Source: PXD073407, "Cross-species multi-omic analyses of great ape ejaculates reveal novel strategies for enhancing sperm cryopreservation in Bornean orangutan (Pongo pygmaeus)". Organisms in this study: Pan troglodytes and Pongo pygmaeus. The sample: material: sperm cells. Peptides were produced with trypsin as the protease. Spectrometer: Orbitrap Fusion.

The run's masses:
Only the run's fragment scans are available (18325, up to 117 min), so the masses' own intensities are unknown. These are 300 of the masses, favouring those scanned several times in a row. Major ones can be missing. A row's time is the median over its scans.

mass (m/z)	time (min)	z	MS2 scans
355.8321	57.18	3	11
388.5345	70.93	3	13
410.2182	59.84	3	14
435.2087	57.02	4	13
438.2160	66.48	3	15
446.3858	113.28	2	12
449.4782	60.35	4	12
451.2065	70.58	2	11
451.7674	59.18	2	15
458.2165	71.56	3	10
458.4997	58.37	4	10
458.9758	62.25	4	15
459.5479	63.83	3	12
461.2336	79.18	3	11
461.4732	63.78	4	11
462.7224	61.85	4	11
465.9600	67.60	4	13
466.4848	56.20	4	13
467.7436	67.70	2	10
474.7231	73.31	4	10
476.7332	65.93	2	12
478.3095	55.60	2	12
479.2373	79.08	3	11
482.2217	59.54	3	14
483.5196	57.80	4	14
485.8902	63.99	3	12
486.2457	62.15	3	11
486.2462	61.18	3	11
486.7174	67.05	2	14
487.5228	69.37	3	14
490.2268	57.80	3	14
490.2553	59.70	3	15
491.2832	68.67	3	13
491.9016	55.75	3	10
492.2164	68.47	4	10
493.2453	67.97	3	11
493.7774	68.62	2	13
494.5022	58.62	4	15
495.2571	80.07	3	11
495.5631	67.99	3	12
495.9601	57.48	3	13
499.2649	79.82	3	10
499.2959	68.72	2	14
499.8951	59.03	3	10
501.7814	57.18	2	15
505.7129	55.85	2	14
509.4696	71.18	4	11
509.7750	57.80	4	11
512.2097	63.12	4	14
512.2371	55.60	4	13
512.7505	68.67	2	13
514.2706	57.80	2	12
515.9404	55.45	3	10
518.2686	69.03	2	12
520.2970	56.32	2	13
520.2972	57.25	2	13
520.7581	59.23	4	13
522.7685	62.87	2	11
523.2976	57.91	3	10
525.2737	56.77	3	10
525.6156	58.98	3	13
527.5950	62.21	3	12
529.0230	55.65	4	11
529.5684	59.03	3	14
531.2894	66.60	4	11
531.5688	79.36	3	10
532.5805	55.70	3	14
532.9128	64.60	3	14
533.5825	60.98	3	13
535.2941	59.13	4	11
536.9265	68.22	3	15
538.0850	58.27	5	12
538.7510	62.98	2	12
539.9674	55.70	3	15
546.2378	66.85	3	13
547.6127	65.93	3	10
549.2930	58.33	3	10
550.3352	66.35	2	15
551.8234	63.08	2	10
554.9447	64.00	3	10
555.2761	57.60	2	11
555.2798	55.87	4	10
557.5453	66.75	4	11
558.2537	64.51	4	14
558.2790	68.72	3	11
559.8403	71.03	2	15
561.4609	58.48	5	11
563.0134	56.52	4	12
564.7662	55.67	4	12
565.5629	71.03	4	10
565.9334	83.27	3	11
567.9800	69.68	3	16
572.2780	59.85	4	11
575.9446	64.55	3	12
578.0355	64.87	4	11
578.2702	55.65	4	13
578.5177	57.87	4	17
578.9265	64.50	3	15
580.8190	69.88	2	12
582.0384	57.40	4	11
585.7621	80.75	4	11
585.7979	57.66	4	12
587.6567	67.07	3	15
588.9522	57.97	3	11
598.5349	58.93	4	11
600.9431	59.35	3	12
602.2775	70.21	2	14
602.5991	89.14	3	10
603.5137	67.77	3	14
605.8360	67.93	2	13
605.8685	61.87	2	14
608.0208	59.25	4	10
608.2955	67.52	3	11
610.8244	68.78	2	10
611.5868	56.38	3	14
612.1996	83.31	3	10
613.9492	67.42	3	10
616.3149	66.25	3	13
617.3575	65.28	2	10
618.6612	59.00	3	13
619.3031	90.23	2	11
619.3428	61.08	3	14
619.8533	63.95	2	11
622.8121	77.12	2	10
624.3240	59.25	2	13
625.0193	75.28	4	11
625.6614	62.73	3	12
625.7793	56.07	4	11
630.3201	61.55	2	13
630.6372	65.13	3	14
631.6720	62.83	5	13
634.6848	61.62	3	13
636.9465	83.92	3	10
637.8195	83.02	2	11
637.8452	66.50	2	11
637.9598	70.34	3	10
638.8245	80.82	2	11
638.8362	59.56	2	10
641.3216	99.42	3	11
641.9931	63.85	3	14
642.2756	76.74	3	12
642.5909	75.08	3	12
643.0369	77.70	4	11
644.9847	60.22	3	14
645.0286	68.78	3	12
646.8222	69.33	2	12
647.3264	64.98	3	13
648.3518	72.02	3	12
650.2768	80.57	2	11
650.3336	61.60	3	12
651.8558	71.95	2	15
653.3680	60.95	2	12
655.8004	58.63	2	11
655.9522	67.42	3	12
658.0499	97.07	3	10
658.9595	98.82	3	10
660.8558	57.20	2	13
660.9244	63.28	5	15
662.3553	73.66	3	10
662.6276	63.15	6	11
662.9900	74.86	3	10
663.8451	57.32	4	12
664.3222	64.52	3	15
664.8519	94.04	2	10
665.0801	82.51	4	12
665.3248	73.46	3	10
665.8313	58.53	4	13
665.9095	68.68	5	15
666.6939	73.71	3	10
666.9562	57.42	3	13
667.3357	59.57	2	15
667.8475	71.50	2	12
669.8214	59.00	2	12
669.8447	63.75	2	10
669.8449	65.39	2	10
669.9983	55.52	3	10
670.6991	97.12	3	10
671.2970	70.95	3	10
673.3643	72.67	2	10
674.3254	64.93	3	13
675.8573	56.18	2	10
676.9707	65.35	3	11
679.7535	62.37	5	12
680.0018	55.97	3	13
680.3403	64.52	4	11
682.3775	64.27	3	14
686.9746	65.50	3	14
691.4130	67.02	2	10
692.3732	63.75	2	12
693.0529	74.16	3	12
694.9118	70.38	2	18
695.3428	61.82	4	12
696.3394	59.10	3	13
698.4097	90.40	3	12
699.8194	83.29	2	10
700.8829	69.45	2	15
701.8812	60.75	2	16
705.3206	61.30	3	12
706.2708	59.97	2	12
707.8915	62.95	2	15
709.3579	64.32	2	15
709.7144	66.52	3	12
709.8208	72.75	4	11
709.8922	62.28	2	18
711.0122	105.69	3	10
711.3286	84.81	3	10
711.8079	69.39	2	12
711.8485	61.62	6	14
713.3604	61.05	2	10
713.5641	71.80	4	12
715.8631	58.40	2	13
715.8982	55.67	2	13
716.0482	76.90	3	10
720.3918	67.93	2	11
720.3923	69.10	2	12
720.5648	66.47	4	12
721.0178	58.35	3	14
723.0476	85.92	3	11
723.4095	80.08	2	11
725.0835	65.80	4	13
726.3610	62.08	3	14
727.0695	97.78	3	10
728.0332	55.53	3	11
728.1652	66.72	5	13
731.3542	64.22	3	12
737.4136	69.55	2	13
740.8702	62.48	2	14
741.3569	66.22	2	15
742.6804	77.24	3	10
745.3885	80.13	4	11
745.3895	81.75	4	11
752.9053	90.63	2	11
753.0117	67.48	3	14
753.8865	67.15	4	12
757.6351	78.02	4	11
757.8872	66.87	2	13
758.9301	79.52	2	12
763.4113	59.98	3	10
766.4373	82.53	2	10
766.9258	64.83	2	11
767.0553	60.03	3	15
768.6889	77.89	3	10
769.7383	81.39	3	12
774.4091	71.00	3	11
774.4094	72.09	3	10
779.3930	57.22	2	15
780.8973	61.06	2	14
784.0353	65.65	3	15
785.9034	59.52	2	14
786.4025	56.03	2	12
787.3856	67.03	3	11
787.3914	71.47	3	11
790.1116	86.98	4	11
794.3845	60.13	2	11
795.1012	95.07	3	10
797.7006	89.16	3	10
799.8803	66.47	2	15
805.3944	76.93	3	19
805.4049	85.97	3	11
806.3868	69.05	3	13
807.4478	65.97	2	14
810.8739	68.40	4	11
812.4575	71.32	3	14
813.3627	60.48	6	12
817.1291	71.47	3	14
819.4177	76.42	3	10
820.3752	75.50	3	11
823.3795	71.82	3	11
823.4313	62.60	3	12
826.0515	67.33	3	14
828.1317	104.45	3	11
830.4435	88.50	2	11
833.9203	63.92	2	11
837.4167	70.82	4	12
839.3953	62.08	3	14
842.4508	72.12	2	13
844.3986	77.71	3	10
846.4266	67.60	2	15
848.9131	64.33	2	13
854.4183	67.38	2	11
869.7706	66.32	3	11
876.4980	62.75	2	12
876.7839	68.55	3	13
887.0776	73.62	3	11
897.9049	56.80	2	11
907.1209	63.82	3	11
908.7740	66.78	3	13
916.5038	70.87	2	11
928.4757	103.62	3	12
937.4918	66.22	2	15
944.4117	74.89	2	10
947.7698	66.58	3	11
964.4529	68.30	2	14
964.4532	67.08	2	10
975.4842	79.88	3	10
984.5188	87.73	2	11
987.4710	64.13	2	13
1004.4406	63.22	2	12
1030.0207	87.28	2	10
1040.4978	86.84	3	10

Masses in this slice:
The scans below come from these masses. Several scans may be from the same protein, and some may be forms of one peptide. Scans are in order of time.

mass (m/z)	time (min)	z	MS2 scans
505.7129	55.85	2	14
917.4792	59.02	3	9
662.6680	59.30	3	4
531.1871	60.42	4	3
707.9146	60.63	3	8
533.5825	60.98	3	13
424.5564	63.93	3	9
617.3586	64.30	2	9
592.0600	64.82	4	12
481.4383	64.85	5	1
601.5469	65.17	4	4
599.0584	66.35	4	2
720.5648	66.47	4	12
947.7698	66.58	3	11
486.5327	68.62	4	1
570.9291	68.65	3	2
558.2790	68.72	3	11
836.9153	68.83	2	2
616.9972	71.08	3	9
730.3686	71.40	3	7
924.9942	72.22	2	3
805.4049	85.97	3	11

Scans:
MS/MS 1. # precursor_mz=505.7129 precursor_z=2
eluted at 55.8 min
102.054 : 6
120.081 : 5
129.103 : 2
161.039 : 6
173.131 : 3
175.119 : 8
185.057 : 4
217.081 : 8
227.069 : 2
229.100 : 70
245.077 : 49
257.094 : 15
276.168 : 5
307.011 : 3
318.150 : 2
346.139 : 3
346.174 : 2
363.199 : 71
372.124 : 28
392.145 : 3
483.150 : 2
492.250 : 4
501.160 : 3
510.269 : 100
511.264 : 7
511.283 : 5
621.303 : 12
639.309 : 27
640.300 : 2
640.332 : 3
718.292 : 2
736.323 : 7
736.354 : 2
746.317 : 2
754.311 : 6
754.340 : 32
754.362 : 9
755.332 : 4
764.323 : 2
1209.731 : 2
Ion assignments:
y(1) +R: 175.119
y(2) +T: 276.168
y(3) +S: 363.199
y(4) +F: 510.269
y(5) +E: 639.309
y(6) +D: 754.340
b(2) +C[+39.9949]I: 257.094
b(3) +D: 372.124
b(4) +E: 501.160
y(3)-NH3: 346.174
y(4)-H2O: 492.250
y(5)-H2O: 621.303
y(6)-H2O: 736.323
b(4)-H2O: 483.150
a(2): 229.100
internal DE-CO: 217.081
internal DE: 245.077
internal DEF: 392.145
Imm-E: 102.054
Imm-F: 120.081
Top hit: C[+39.9949]IDEFSTR [medium]
Protein: Outer dense fiber protein 1 (ODF1, G2HE25), if the peptide is right

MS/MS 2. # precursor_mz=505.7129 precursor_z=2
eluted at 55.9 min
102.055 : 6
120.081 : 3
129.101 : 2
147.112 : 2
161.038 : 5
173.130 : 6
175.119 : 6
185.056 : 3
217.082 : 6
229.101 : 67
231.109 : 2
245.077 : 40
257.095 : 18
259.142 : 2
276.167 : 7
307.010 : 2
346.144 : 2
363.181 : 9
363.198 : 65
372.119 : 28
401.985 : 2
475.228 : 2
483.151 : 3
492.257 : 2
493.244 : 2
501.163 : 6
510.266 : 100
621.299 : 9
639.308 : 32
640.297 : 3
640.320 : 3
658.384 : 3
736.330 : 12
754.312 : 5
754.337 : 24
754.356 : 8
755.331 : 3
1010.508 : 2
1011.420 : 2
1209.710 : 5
Ion assignments:
y(1) +R: 175.119
y(2) +T: 276.167
y(3) +S: 363.198
y(4) +F: 510.266
y(5) +E: 639.308
y(6) +D: 754.337
b(2) +C[+39.9949]I: 257.095
b(3) +D: 372.119
b(4) +E: 501.163
y(2)-NH3: 259.142
y(4)-H2O: 492.257
y(4)-NH3: 493.244
y(5)-H2O: 621.299
y(6)-H2O: 736.330
b(4)-H2O: 483.151
a(2): 229.101
internal DE-CO: 217.082
internal DE: 245.077
Imm-E: 102.055
Imm-F: 120.081
Top hit: C[+39.9949]IDEFSTR [medium]
Protein: Outer dense fiber protein 1 (ODF1, G2HE25), if the peptide is right

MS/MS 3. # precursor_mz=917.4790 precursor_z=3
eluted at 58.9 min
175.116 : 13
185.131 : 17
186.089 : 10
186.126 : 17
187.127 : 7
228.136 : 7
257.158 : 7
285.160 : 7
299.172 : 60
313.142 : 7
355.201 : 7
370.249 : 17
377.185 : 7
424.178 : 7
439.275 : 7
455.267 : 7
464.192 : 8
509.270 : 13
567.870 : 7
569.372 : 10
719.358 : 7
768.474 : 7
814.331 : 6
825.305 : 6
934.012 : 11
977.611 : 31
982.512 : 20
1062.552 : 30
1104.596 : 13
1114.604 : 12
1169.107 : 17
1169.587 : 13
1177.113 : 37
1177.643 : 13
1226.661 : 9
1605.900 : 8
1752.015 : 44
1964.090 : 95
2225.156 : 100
Ion assignments:
y(1) +R: 175.116
y(5): 569.372
y(9): 977.611
y(14)²⁺: 768.474
y(16) +ES: 1752.015
y(17)²⁺ +D: 934.012
y(18) +P: 1964.090
y(19)²⁺ +C[+57.0215]: 1062.552
y(20) +T: 2225.156
y(21)²⁺ +Q: 1177.113
y(22)²⁺ +V: 1226.661
b(2) +IA: 185.131
b(3) +N: 299.172
y(4)-NH3: 439.275
b(5)-NH3: 509.270
internal AN: 186.089
internal VQ: 228.136
Top hit: IANVQTC[+57.0215]PDESTSTLRPPTILPALR [high]
Protein: Tektin (G2HGW3)

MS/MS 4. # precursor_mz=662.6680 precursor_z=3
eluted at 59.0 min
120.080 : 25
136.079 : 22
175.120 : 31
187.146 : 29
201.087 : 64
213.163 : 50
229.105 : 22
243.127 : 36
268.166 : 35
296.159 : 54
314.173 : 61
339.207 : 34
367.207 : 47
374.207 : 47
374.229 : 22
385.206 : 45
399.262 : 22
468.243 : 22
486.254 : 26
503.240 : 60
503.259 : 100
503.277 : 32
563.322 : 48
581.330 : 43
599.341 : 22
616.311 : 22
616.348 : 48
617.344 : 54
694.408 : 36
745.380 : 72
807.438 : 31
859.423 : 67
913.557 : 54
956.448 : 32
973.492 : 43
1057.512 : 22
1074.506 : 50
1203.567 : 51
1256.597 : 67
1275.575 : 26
Ion assignments:
y(1) +R: 175.120
y(3) +AQ: 374.207
y(4) +E: 503.259
y(5) +L: 616.348
y(6) +E: 745.380
y(7) +N: 859.423
y(9) +TN: 1074.506
y(10) +E: 1203.567
b(2) +EA: 201.087
b(3) +I: 314.173
b(4) +A: 385.206
b(6) +LT: 599.341
y(4)-H2O²⁺: 243.127
y(8)-NH3: 956.448
y(9)-NH3: 1057.512
y(11)-H2O: 1256.597
b(3)-H2O: 296.159
b(6)-H2O: 581.330
b(7)-H2O: 694.408
internal IALT: 399.262
Top hit: EAIALTIAETNNELEAQR [high]
Protein: Tektin (TEKT2, A0A6D2WYS0)

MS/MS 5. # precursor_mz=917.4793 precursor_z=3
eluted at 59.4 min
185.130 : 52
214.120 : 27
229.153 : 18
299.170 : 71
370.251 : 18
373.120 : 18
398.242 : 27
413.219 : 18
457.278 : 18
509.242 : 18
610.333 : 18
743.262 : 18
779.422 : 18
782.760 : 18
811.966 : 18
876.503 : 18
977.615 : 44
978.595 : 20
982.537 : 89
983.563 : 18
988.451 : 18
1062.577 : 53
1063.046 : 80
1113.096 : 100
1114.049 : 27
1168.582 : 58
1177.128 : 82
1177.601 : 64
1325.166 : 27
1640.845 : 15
Same precursor as scan 3. The peaks in common include that scan's b(2), b(3), y(9) and y(21)²⁺.
Ion assignments:
y(9): 977.615
y(16)²⁺: 876.503
y(18)²⁺ +PD: 982.537
y(19)²⁺ +C[+57.0215]: 1062.577
y(20)²⁺ +T: 1113.096
y(21)²⁺ +Q: 1177.128
b(2) +IA: 185.130
b(3) +N: 299.170
b(4) +V: 398.242
y(21)-NH3²⁺: 1168.582
b(6)-NH3: 610.333
internal NV: 214.120
internal C[+57.0215]PD: 373.120
internal ANVQ: 413.219
Top hit: IANVQTC[+57.0215]PDESTSTLRPPTILPALR [fairly high]
Protein: Tektin (G2HGW3)

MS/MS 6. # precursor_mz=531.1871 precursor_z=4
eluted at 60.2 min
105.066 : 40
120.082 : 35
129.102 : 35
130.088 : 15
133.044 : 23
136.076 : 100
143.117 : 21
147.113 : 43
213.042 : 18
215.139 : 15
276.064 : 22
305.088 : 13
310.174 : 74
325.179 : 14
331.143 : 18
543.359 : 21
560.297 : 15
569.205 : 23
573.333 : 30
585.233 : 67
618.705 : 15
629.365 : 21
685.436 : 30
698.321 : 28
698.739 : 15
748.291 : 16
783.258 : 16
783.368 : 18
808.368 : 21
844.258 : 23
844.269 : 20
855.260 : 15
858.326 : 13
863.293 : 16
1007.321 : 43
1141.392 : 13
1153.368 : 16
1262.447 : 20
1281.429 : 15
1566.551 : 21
Ion assignments:
y(1) +K: 147.113
y(2) +Y: 310.174
y(4) +C[+57.0215]D: 585.233
y(5) +L: 698.321
b(3) +SC[+57.0215]G: 305.088
b(7): 844.269
b(8) +Y: 1007.321
y(1)-H2O: 129.102
y(1)-NH3: 130.088
internal C[+57.0215]GL: 331.143
Imm-Y: 136.076
Top hit: SC[+57.0215]GLC[+57.0215]DLYPC[+57.0215]C[+57.0215]LC[+57.0215]DYK + a potassium ion in place of a proton (+37.956 Da) (site open) [low]
Protein: Outer dense fiber protein 1 (ODF1, G2HE25), if the peptide is right

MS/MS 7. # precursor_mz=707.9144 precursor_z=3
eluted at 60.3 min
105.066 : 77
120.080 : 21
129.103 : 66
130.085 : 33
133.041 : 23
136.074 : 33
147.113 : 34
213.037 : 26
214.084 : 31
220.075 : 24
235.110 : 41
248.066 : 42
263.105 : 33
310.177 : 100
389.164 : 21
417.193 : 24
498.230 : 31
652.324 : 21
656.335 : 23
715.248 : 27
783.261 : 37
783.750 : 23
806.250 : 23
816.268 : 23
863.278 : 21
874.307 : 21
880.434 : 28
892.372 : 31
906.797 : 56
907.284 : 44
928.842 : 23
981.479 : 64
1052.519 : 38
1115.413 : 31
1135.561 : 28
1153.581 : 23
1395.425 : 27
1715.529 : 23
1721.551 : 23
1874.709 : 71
Ion assignments:
y(1) +K: 147.113
y(2) +Y: 310.177
y(8): 1115.413
y(14): 1874.709
b(2) +SC[+57.0215]: 248.066
y(1)-H2O: 129.103
y(1)-NH3: 130.085
y(14)-H2O²⁺: 928.842
a(2): 220.075
Imm-Y: 136.074
Top hit: SC[+57.0215]GLC[+57.0215]DLYPC[+57.0215]C[+57.0215]LC[+57.0215]DYK, carrying a calcium ion in place of two protons (+37.947 Da) at an undetermined site [very low]
Protein: Outer dense fiber protein 1 (ODF1, G2HE25), if the peptide is right

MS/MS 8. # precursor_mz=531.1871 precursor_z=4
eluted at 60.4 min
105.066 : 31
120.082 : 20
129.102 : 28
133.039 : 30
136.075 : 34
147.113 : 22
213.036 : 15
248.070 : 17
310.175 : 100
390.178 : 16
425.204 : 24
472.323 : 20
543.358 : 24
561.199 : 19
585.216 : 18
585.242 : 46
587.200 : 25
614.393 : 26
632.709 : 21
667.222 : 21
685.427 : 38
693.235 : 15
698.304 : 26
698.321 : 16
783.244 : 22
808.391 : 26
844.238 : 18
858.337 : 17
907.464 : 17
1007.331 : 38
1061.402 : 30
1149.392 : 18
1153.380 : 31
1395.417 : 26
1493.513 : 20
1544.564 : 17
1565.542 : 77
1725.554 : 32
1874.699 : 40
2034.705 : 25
Ion assignments:
y(1) +K: 147.113
y(2) +Y: 310.175
y(3) +D: 425.204
y(4) +C[+57.0215]: 585.242
y(5) +L: 698.321
y(6) +C[+57.0215]: 858.337
y(11): 1544.564
y(14) +GLC[+57.0215]: 1874.699
y(15) +C[+57.0215]: 2034.705
b(2) +SC[+57.0215]: 248.070
b(8): 1007.331
y(1)-H2O: 129.102
Imm-Y: 136.075
Top hit: SC[+57.0215]GLC[+57.0215]DLYPC[+57.0215]C[+57.0215]LC[+57.0215]DYK + a calcium ion in place of two protons (+37.947 Da) (site open) [fairly high]
Protein: Outer dense fiber protein 1 (ODF1, G2HE25)

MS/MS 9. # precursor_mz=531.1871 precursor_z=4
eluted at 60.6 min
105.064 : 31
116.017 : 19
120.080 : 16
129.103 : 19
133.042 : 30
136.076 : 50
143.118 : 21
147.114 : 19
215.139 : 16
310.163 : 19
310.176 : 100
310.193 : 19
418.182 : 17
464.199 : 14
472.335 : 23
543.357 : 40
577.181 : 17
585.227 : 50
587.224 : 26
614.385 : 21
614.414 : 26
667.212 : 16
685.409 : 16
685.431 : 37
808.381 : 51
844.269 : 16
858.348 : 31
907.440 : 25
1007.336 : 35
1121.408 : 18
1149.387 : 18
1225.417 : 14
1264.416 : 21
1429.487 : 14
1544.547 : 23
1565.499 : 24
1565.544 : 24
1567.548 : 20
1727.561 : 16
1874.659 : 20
The same precursor as scan 8 and at about the same time. Shared peaks include scan 8's b(8), y(1), y(2), y(4), y(6) and y(11).
Ion assignments:
y(1) +K: 147.114
y(2) +Y: 310.176
y(4) +C[+57.0215]D: 585.227
y(6) +C[+57.0215]L: 858.348
y(11): 1544.547
y(14) +GLC[+57.0215]: 1874.659
b(4): 418.182
b(7) +C[+57.0215]D[+37.9469]L: 844.269
b(8) +Y: 1007.336
b(10) +PC[+57.0215]: 1264.416
y(1)-H2O: 129.103
Imm-C(cam): 133.042
Imm-Y: 136.076
Top hit: SC[+57.0215]GLC[+57.0215]DLYPC[+57.0215]C[+57.0215]LC[+57.0215]DYK plus a calcium ion in place of two protons (+37.947 Da), site not determined [fairly high]
Protein: Outer dense fiber protein 1 (ODF1, G2HE25)

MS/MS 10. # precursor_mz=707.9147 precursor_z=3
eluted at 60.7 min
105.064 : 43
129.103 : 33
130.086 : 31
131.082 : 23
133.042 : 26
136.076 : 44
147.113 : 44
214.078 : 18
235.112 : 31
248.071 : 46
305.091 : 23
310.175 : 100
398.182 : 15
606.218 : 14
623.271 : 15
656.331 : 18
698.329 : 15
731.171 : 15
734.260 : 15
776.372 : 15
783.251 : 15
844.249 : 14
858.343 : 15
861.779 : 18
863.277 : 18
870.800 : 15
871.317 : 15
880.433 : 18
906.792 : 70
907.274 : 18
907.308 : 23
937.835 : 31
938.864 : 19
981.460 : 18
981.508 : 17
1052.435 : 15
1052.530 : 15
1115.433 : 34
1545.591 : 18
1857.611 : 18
The same neutral mass as scan 8, in a different charge state and at about the same time. Recurring here: scan 8's b(2), y(1), y(2), y(5) and y(6).
Ion assignments:
y(1) +K: 147.113
y(2) +Y: 310.175
y(5) +LC[+57.0215]D: 698.329
y(6) +C[+57.0215]: 858.343
y(8) +PC[+57.0215]: 1115.433
y(14)²⁺: 937.835
b(2) +SC[+57.0215]: 248.071
b(3) +G: 305.091
b(6) +LC[+57.0215]D[+37.9469]: 731.171
b(7) +L: 844.249
y(1)-H2O: 129.103
y(1)-NH3: 130.086
Imm-C(cam): 133.042
Imm-Y: 136.076
Top hit: SC[+57.0215]GLC[+57.0215]DLYPC[+57.0215]C[+57.0215]LC[+57.0215]DYK plus a calcium ion in place of two protons (+37.947 Da), site not determined [fairly high]
Protein: Outer dense fiber protein 1 (ODF1, G2HE25)

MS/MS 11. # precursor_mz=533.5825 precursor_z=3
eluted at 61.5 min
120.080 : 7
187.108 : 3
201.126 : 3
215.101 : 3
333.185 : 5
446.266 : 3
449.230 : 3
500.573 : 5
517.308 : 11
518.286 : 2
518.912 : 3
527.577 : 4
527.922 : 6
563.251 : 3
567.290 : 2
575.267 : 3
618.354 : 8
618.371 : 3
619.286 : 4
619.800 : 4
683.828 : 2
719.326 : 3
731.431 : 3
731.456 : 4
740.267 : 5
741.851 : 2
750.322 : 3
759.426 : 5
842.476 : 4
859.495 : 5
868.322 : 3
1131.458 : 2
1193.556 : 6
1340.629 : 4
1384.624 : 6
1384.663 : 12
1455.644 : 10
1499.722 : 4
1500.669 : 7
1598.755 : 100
Ion assignments:
y(3) +TGR: 333.185
y(4) +L: 446.266
y(5) +A: 517.308
y(6) +T: 618.354
y(7) +L: 731.431
y(8) +Q: 859.495
y(11)²⁺ +PQD[+37.9469]: 619.286
y(12) +F: 1384.663
b(2) +VD: 215.101
b(6): 740.267
b(7) +Q: 868.322
y(8)-NH3: 842.476
y(12)-H2O²⁺: 683.828
a(2): 187.108
p-H2O³⁺: 527.577
p-NH3³⁺: 527.922
Imm-F: 120.080
Top hit: VDFPQDQLTALTGR with a calcium ion in place of two protons (+37.947 Da); the site is not settled [fairly high]
Protein: Malate dehydrogenase (MDH2, H2QUS9)

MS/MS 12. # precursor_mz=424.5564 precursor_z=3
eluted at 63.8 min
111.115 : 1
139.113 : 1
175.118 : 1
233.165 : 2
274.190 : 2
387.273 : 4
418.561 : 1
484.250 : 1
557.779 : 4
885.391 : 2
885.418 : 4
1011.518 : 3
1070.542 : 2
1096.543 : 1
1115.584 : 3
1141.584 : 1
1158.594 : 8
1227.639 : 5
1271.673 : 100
Ion assignments:
y(1) +R: 175.118
y(2) +V: 274.190
y(3) +I: 387.273
y(9): 1011.518
y(10) +F: 1158.594
b(8): 885.391
a(2): 233.165
p-H2O³⁺: 418.561
p: 1271.673
Top hit: IFGVTTLDIVR with a calcium ion in place of two protons (+37.947 Da); the site is not settled [fairly high]
Protein: Malate dehydrogenase (MDH2, H2QUS9)

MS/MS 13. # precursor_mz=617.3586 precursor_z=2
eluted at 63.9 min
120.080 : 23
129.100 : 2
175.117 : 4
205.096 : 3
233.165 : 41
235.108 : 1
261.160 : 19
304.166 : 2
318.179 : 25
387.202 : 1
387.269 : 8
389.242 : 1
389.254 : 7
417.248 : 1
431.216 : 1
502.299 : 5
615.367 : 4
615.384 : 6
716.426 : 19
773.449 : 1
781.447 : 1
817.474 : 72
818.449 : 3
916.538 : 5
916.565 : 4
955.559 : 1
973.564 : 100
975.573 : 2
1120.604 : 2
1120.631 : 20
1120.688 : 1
Relative to scan 12, this peptide measures about 37.94 Da lighter. Shared peaks include scan 12's y(1) and y(3). Moved by the same mass: scan 12's y(9) to 973.564, y(10) to 1120.631.
Ion assignments:
y(1) +R: 175.117
y(3) +IV: 387.269
y(4) +D: 502.299
y(5) +L: 615.384
y(6) +T: 716.426
y(7) +T: 817.474
y(8) +V: 916.538
y(9) +G: 973.564
y(10) +F: 1120.631
b(2) +IF: 261.160
b(3) +G: 318.179
b(4) +V: 417.248
y(9)-H2O: 955.559
a(2): 233.165
a(4): 389.254
internal FG: 205.096
internal FGV: 304.166
Imm-F: 120.080
Top hit: IFGVTTLDIVR [high]
Protein: Malate dehydrogenase (MDH2, H2QUS9)

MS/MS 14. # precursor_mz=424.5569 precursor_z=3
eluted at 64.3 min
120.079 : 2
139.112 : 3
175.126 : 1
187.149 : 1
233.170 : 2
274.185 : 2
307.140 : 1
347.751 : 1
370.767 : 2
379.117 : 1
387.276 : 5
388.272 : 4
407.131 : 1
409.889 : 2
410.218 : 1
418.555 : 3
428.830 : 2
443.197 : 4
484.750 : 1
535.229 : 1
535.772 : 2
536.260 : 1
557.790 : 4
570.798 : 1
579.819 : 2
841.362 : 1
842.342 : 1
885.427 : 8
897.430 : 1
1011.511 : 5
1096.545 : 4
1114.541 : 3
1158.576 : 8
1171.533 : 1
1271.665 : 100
Ion assignments: no ion series assigned
Top hit: unidentified

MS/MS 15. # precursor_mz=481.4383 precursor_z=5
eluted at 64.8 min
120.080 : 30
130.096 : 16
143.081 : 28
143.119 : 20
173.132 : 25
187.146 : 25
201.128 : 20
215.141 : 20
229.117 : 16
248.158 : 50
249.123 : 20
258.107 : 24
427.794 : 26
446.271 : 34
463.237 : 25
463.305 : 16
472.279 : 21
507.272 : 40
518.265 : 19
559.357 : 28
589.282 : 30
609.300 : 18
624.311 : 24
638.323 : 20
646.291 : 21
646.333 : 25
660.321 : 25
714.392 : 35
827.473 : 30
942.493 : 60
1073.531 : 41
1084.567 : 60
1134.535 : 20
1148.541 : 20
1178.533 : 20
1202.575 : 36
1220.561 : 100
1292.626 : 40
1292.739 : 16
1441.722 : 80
Ion assignments:
y(2) +TK: 248.158
y(6): 714.392
y(7) +L: 827.473
y(8) +D: 942.493
y(9)²⁺ +A: 507.272
y(10) +A: 1084.567
b(2) +LT: 215.141
b(11): 1220.561
b(12)²⁺ +V: 660.321
y(4)-H2O: 472.279
y(8)-NH3²⁺: 463.237
b(11)-H2O: 1202.575
a(2): 187.146
internal AA: 143.081
internal AAD: 258.107
Top hit: LTLYDIAHTPGVAADLSHIETK, carrying a calcium ion in place of two protons (+37.947 Da) at an undetermined site [low]
Protein: Malate dehydrogenase (MDH2, H2QUS9), if the peptide is right

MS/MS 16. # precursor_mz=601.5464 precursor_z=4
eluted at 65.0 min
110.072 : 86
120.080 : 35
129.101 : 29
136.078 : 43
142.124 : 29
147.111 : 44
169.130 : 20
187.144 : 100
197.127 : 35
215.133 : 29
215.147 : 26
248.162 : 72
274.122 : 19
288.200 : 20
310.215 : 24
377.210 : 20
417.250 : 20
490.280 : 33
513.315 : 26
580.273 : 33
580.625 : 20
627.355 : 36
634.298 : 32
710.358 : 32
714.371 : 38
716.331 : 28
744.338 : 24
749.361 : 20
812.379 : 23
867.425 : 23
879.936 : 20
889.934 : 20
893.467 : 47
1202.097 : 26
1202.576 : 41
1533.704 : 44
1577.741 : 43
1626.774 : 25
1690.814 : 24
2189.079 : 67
Ion assignments:
y(1) +K: 147.111
y(2) +T: 248.162
y(3) +E: 377.210
y(4) +I: 490.280
y(5) +H: 627.355
y(6) +S: 714.371
y(20): 2189.079
b(2)-H2O: 197.127
b(3)-H2O: 310.215
b(11)-H2O: 1202.576
b(17)-H2O²⁺: 879.936
a(2): 187.144
p²⁺: 1202.097
Imm-H: 110.072
Imm-Y: 136.078
Top hit: LTLYDIAHTPGVAADLSHIETK, carrying a calcium ion in place of two protons (+37.947 Da) at an undetermined site [low]
Protein: Malate dehydrogenase (MDH2, H2QUS9), if the peptide is right

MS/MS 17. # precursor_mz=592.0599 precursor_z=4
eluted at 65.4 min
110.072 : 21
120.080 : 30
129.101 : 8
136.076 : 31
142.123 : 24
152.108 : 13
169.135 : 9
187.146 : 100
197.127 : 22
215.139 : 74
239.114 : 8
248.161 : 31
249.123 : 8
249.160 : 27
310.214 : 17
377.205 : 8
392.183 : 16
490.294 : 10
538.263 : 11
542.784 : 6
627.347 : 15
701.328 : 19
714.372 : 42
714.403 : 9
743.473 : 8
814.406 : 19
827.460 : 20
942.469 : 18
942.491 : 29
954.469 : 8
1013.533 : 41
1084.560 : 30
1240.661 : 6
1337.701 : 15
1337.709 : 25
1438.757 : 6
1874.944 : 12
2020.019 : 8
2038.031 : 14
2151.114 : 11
Ion assignments:
y(2) +TK: 248.161
y(3) +E: 377.205
y(4) +I: 490.294
y(5) +H: 627.347
y(6) +S: 714.372
y(7) +L: 827.460
y(8) +D: 942.491
y(9) +A: 1013.533
y(10) +A: 1084.560
y(10)²⁺: 542.784
y(12) +GV: 1240.661
y(13) +P: 1337.709
y(14) +T: 1438.757
y(18): 1874.944
y(19) +Y: 2038.031
y(20) +L: 2151.114
b(2) +LT: 215.139
y(1)-H2O: 129.101
y(19)-H2O: 2020.019
b(2)-H2O: 197.127
b(3)-H2O: 310.214
a(2): 187.146
internal HT: 239.114
internal LYD: 392.183
Imm-H: 110.072
Imm-Y: 136.076
Top hit: LTLYDIAHTPGVAADLSHIETK [high]
Protein: Malate dehydrogenase (MDH2, H2QUS9)

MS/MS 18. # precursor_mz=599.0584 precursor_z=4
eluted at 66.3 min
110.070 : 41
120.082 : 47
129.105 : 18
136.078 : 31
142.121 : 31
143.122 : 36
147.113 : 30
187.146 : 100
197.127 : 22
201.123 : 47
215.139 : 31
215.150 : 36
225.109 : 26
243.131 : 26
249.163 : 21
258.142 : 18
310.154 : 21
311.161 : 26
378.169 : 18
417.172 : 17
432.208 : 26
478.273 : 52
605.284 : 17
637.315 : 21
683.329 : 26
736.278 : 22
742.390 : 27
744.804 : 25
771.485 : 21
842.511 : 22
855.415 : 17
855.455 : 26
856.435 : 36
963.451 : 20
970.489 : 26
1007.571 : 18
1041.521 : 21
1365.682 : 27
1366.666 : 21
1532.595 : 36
Ion assignments:
y(1) +K: 147.113
y(7): 855.455
y(8) +D: 970.489
y(9) +A: 1041.521
y(13): 1365.682
b(2) +LT: 215.139
b(2)-H2O: 197.127
a(2): 187.146
Imm-H: 110.070
Imm-Y: 136.078
Top hit: LTLYDIAHTPGVAADLS[+27.9949]HIETK [very low] or LTLYDIAHTPGVAADLSHIET[+27.9949]K [very low]
The fragments leave the site open.
Protein: Malate dehydrogenase (MDH2, H2QUS9), if the peptide is right

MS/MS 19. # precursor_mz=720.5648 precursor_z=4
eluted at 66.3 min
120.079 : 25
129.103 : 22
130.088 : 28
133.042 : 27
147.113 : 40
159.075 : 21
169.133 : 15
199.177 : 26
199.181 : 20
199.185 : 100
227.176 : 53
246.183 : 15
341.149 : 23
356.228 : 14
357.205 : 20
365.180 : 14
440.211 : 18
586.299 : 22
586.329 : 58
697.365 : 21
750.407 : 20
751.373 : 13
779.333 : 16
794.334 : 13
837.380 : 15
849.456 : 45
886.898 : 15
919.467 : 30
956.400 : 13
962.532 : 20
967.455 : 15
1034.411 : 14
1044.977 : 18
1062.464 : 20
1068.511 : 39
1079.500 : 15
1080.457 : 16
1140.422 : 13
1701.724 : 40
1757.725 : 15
Ion assignments: no ion series assigned
Top hit: unknown

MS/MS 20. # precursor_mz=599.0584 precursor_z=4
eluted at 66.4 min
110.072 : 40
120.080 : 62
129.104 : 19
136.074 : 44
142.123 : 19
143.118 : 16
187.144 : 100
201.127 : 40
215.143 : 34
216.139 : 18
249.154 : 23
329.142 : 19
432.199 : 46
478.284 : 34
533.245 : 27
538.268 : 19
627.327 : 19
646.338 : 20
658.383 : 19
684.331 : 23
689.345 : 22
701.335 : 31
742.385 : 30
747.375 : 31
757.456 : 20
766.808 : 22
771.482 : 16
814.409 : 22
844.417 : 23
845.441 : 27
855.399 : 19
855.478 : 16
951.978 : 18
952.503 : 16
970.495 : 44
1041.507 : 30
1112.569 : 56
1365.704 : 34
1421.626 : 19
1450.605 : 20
Ion assignments:
y(6): 742.385
y(7) +L: 855.478
y(8) +D: 970.495
y(9) +A: 1041.507
y(10) +A: 1112.569
y(13) +PGV: 1365.704
y(18)²⁺: 951.978
y(19)³⁺ +Y: 689.345
b(2) +LT: 215.143
b(18)²⁺: 952.503
y(1)-H2O: 129.104
a(2): 187.144
Imm-H: 110.072
Imm-Y: 136.074
Top hit: LTLYDIAHTPGVAADLS[+27.9949]HIETK [very low] or LTLYDIAHTPGVAADLSHIET[+27.9949]K [very low]
The fragments leave the site open.
Protein: Malate dehydrogenase (MDH2, H2QUS9), if the peptide is right

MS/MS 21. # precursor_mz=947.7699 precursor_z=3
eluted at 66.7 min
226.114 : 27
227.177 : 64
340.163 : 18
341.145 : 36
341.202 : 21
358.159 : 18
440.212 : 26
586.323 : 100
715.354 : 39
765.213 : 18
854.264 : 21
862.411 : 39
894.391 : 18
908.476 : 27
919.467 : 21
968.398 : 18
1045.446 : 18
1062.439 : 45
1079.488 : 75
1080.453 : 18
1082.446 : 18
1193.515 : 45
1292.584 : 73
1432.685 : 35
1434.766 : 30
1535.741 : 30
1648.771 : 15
Ion assignments:
y(5): 586.323
y(6) +E: 715.354
y(8) +GF: 919.467
y(9) +C[+57.0215]: 1079.488
y(11) +NV: 1292.584
y(14) +GSV: 1535.741
y(15) +L: 1648.771
b(2) +IL: 227.177
b(10): 1080.453
b(11) +I: 1193.515
b(10)-H2O: 1062.439
b(14)-H2O: 1432.685
internal PDQ: 341.145
Top hit: ILASSC[+57.0215]C[+57.0215]SSNILGSVNVC[+57.0215]GFEPDQVK [fairly high]
Protein: Outer dense fiber protein 1 (ODF1, G2HE25)

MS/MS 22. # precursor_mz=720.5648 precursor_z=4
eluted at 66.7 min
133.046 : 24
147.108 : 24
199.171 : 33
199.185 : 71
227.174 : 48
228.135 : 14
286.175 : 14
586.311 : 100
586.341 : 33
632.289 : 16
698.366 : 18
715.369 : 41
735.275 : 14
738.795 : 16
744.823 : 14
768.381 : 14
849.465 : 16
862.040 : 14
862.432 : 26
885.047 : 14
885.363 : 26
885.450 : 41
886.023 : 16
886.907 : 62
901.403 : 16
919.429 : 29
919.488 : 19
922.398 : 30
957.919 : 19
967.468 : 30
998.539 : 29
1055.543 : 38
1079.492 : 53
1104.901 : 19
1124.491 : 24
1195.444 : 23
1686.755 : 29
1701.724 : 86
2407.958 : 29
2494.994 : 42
Ion assignments: no ion series assigned
Top hit: unidentified

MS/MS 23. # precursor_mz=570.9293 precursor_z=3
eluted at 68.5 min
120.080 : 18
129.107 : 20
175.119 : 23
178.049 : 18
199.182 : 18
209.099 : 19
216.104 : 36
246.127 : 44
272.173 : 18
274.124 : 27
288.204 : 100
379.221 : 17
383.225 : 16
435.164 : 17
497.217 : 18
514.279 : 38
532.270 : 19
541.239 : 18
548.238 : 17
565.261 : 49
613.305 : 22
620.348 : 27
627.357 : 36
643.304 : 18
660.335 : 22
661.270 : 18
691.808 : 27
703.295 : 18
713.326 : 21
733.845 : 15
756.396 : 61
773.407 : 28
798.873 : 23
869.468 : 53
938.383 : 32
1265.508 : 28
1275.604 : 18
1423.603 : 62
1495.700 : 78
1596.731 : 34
Ion assignments:
y(1) +R: 175.119
y(2) +I: 288.204
y(4) +ED: 532.270
y(5) +Q: 660.335
y(6) +L: 773.407
y(11)²⁺: 691.808
y(12) +L: 1495.700
y(13) +T: 1596.731
y(13)²⁺: 798.873
b(8): 938.383
b(12): 1423.603
y(5)-NH3: 643.304
y(6)-NH3: 756.396
p-NH3³⁺: 565.261
Top hit: NTLEEIAELQEDIR with a calcium ion in place of two protons (+37.947 Da) (unlocalised) [fairly high]
Protein: Tektin (TEKT2, A0A6D2WYS0)

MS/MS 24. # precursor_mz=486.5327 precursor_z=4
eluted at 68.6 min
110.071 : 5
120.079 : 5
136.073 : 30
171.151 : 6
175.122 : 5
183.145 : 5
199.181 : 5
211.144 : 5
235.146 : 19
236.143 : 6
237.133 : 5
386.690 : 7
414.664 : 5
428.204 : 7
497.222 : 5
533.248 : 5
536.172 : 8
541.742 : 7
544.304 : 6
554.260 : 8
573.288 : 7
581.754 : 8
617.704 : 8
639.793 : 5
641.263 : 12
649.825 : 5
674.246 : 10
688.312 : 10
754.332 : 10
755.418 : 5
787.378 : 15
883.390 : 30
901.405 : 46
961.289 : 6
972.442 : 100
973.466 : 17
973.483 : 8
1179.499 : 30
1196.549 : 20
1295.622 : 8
Ion assignments:
y(1) +R: 175.122
y(4) +HFN: 573.288
y(5) +D: 688.312
y(6) +V: 787.378
y(8) +SV: 973.483
a(2): 171.151
Imm-H: 110.071
Imm-F: 120.079
Top hit: VVVHPLVLLSVVDHFNR [fairly high]
Protein: 26S proteasome non-ATPase regulatory subunit 7 (PSMD7, H2QBI1)

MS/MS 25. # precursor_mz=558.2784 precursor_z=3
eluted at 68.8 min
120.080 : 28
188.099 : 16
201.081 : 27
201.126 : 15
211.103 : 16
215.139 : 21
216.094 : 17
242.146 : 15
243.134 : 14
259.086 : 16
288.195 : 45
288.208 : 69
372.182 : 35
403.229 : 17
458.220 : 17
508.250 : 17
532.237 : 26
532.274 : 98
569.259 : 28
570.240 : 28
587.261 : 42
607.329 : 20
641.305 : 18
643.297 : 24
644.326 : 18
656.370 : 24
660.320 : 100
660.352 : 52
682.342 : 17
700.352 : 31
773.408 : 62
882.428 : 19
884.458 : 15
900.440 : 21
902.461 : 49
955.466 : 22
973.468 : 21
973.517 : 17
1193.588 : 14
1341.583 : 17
Relative to scan 23, the neutral mass is about 37.95 Da lighter. Shared peaks include scan 23's y(2), y(4), y(5) and y(6). Shifted by that mass: that scan's b(8) to 900.440.
Ion assignments:
y(2) +IR: 288.208
y(3) +D: 403.229
y(4) +E: 532.274
y(5) +Q: 660.320
y(6) +L: 773.408
y(7) +E: 902.461
b(2) +NT: 216.094
b(4) +LE: 458.220
b(5) +E: 587.261
b(6) +I: 700.352
b(8) +AE: 900.440
y(5)-NH3: 643.297
y(7)-H2O: 884.458
y(8)-H2O: 955.466
b(5)-H2O: 569.259
b(5)-NH3: 570.240
b(6)-H2O: 682.342
b(8)-H2O: 882.428
internal TL: 215.139
internal LE: 243.134
Top hit: NTLEEIAELQEDIR [high]
Protein: Tektin (TEKT2, A0A6D2WYS0)

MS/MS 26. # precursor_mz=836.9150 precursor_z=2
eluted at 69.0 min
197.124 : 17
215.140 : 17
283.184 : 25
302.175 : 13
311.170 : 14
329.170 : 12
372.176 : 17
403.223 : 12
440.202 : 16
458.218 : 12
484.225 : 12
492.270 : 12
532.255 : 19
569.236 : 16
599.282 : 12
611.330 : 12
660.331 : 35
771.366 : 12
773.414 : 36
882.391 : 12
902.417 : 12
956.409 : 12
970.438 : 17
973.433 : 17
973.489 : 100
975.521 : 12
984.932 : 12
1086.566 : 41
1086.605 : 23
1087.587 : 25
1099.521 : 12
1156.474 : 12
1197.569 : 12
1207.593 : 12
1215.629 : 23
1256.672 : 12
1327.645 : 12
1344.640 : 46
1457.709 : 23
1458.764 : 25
Same neutral mass as scan 25, at another charge and at about the same time. Shared peaks include scan 25's b(4), y(3), y(5) and y(6).
Ion assignments:
y(3) +DIR: 403.223
y(5) +QE: 660.331
y(6) +L: 773.414
y(8) +AE: 973.489
y(9) +I: 1086.566
y(10) +E: 1215.629
y(11) +E: 1344.640
y(12) +L: 1457.709
b(4): 458.218
y(11)-NH3: 1327.645
b(3)-H2O: 311.170
b(4)-H2O: 440.202
internal LEE: 372.176
Top hit: NTLEEIAELQEDIR [high]
Protein: Tektin (TEKT2, A0A6D2WYS0)

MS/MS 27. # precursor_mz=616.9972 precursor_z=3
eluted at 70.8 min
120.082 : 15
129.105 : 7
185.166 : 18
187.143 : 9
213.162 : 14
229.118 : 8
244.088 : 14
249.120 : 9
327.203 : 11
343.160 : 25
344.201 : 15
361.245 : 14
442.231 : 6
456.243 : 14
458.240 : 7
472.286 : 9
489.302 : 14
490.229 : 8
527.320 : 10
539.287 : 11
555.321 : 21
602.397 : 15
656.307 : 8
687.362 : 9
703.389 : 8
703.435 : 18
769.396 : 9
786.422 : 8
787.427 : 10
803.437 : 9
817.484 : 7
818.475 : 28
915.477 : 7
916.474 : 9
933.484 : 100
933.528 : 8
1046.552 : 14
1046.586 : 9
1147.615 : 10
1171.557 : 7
Ion assignments:
y(3) +TLK: 361.245
y(4) +Q: 489.302
y(5) +L: 602.397
y(6) +T: 703.435
y(7) +D: 818.475
y(8) +D: 933.484
y(9) +I: 1046.586
y(10) +T: 1147.615
b(2) +LV: 213.162
b(3) +N: 327.203
b(4) +E: 456.243
b(5) +V: 555.321
b(7) +FT: 803.437
y(8)-H2O: 915.477
y(8)-NH3: 916.474
y(8)-H2O²⁺: 458.240
a(2): 185.166
a(5): 527.320
internal EV: 229.118
internal VNE: 343.160
internal VNEV: 442.231
internal NEVF: 490.229
Imm-F: 120.082
Top hit: LVNEVFTIDDTLQTLK [high]
Protein: Tektin (G2HGW3)

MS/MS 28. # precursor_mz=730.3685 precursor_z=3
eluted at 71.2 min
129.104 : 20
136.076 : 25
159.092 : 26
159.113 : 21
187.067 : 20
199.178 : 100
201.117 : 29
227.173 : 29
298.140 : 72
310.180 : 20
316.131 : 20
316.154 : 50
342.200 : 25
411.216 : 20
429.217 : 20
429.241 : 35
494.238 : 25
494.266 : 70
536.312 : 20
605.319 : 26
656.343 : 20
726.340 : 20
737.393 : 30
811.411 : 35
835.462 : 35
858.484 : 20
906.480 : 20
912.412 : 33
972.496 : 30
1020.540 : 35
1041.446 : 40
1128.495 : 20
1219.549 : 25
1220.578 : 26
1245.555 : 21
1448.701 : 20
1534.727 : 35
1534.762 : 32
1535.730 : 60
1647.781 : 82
Ion assignments:
y(2) +YK: 310.180
y(4) +PS: 494.266
y(7) +VIE: 835.462
y(8) +H: 972.496
y(13): 1534.727
y(14) +I: 1647.781
b(2) +IL: 227.173
b(3) +D: 342.200
b(4) +S: 429.241
y(1)-H2O: 129.104
b(4)-H2O: 411.216
a(2): 199.178
internal LDS-H2O: 298.140
internal LDS: 316.154
Imm-Y: 136.076
y(13)+i: 1535.730
Top hit: ILDSLISDLSC[+57.0215]HVIEPSYK [high]
Protein: ZPBP2 isoform 3 (ZPBP2, A0A6D2Y335)

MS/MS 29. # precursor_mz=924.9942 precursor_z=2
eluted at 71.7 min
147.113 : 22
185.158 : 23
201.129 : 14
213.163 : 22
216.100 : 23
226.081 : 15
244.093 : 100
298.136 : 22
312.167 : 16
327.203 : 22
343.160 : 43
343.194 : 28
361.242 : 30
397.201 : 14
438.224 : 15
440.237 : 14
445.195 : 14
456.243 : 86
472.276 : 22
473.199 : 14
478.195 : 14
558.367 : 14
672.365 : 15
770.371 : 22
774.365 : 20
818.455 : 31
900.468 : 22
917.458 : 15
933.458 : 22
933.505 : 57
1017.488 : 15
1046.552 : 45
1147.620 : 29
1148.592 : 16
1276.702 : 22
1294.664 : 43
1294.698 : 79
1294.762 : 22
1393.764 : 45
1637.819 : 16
The same neutral mass as scan 27, at another charge. The peaks in common include scan 27's b(2), b(3), b(4), y(3), y(8) and y(10).
Ion assignments:
y(1) +K: 147.113
y(3) +TL: 361.242
y(7): 818.455
y(8) +D: 933.505
y(9) +I: 1046.552
y(10) +T: 1147.620
y(11) +F: 1294.698
y(12) +V: 1393.764
b(2) +LV: 213.163
b(3) +N: 327.203
b(4) +E: 456.243
y(4)-NH3: 472.276
y(11)-H2O: 1276.702
internal NE-H2O: 226.081
internal NE: 244.093
internal VNE: 343.160
internal TIDD: 445.195
Top hit: LVNEVFTIDDTLQTLK [high]
Protein: Tektin (G2HGW3)

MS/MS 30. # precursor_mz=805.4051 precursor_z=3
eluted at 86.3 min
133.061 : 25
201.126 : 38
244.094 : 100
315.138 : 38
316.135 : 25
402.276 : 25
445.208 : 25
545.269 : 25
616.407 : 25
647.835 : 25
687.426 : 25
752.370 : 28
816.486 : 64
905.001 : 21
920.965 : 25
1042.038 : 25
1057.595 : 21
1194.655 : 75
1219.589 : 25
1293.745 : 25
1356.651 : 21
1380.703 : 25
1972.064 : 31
Ion assignments:
y(4): 402.276
y(6) +TI: 616.407
y(8) +EA: 816.486
y(12): 1293.745
y(17)²⁺: 905.001
y(18) +Y: 1972.064
b(2) +DQ: 244.094
b(3) +A: 315.138
y(19)-NH3²⁺: 1042.038
Top hit: DQAQYGLTDEVHQLEATIAALK [fairly high]
Protein: Tektin (TEKT2, A0A6D2WYS0)

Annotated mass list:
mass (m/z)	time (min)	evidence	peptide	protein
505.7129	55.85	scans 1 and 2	C[+39.9949]IDEFSTR (uncertain)	ODF1, if the peptide is right
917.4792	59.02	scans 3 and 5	IANVQTC[+57.0215]PDESTSTLRPPTILPALR	Tektin (G2HGW3)
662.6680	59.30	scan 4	EAIALTIAETNNELEAQR	TEKT2
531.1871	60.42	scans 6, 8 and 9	SC[+57.0215]GLC[+57.0215]DLYPC[+57.0215]C[+57.0215]LC[+57.0215]DYK with a calcium ion in place of two protons (+37.947 Da) (unlocalised)	ODF1
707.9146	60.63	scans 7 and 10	SC[+57.0215]GLC[+57.0215]DLYPC[+57.0215]C[+57.0215]LC[+57.0215]DYK with a calcium ion in place of two protons (+37.947 Da); the site is not settled	ODF1
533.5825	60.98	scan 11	VDFPQDQLTALTGR and a calcium ion in place of two protons (+37.947 Da), position not fixed by the fragments	MDH2
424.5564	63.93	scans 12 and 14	IFGVTTLDIVR with a calcium ion in place of two protons (+37.947 Da); the site is not settled	MDH2
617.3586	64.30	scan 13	IFGVTTLDIVR	MDH2
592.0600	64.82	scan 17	LTLYDIAHTPGVAADLSHIETK	MDH2
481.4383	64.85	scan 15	LTLYDIAHTPGVAADLSHIETK with a calcium ion in place of two protons (+37.947 Da) (unlocalised) (only a guess)	MDH2, if the peptide is right
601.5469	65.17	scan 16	LTLYDIAHTPGVAADLSHIETK, carrying a calcium ion in place of two protons (+37.947 Da) at an undetermined site (only a guess)	MDH2, if the peptide is right
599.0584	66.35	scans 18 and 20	LTLYDIAHTPGVAADLS[+27.9949]HIETK (only a guess)	MDH2, if the peptide is right
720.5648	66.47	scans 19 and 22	unknown	-
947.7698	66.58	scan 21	ILASSC[+57.0215]C[+57.0215]SSNILGSVNVC[+57.0215]GFEPDQVK	ODF1
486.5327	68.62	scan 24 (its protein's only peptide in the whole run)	VVVHPLVLLSVVDHFNR	PSMD7 (rests on one peptide)
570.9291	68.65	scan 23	NTLEEIAELQEDIR and a calcium ion in place of two protons (+37.947 Da), position not fixed by the fragments	TEKT2
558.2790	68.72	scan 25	NTLEEIAELQEDIR	TEKT2
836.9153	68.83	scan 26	NTLEEIAELQEDIR	TEKT2
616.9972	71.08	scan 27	LVNEVFTIDDTLQTLK	Tektin (G2HGW3)
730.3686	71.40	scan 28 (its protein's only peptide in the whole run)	ILDSLISDLSC[+57.0215]HVIEPSYK	ZPBP2 (rests on one peptide)
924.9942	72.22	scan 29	LVNEVFTIDDTLQTLK	Tektin (G2HGW3)
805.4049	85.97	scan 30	DQAQYGLTDEVHQLEATIAALK	TEKT2

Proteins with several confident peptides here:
- Scans 3, 5, 27 and 29: 2 peptides of Tektin (G2HGW3). These scans cover residues 58-82 and 415-430 of its 485 residues.
- Scans 4, 23, 25, 26 and 30: 3 peptides of Tektin (TEKT2, A0A6D2WYS0). These scans cover residues 241-258, 285-298 and 332-353 of its 430 residues.
- Scans 8, 9, 10 and 21: 2 peptides of Outer dense fiber protein 1 (ODF1, G2HE25). These scans cover residues 64-79 and 115-140 of its 253 residues. Scans 1, 2, 6 and 7 may belong here too.
- Scans 11, 12, 13 and 17: 3 peptides of Malate dehydrogenase (MDH2, H2QUS9). These scans cover residues 53-74, 166-176 and 216-229 of its 338 residues. Scans 15, 16, 18 and 20 may belong here too.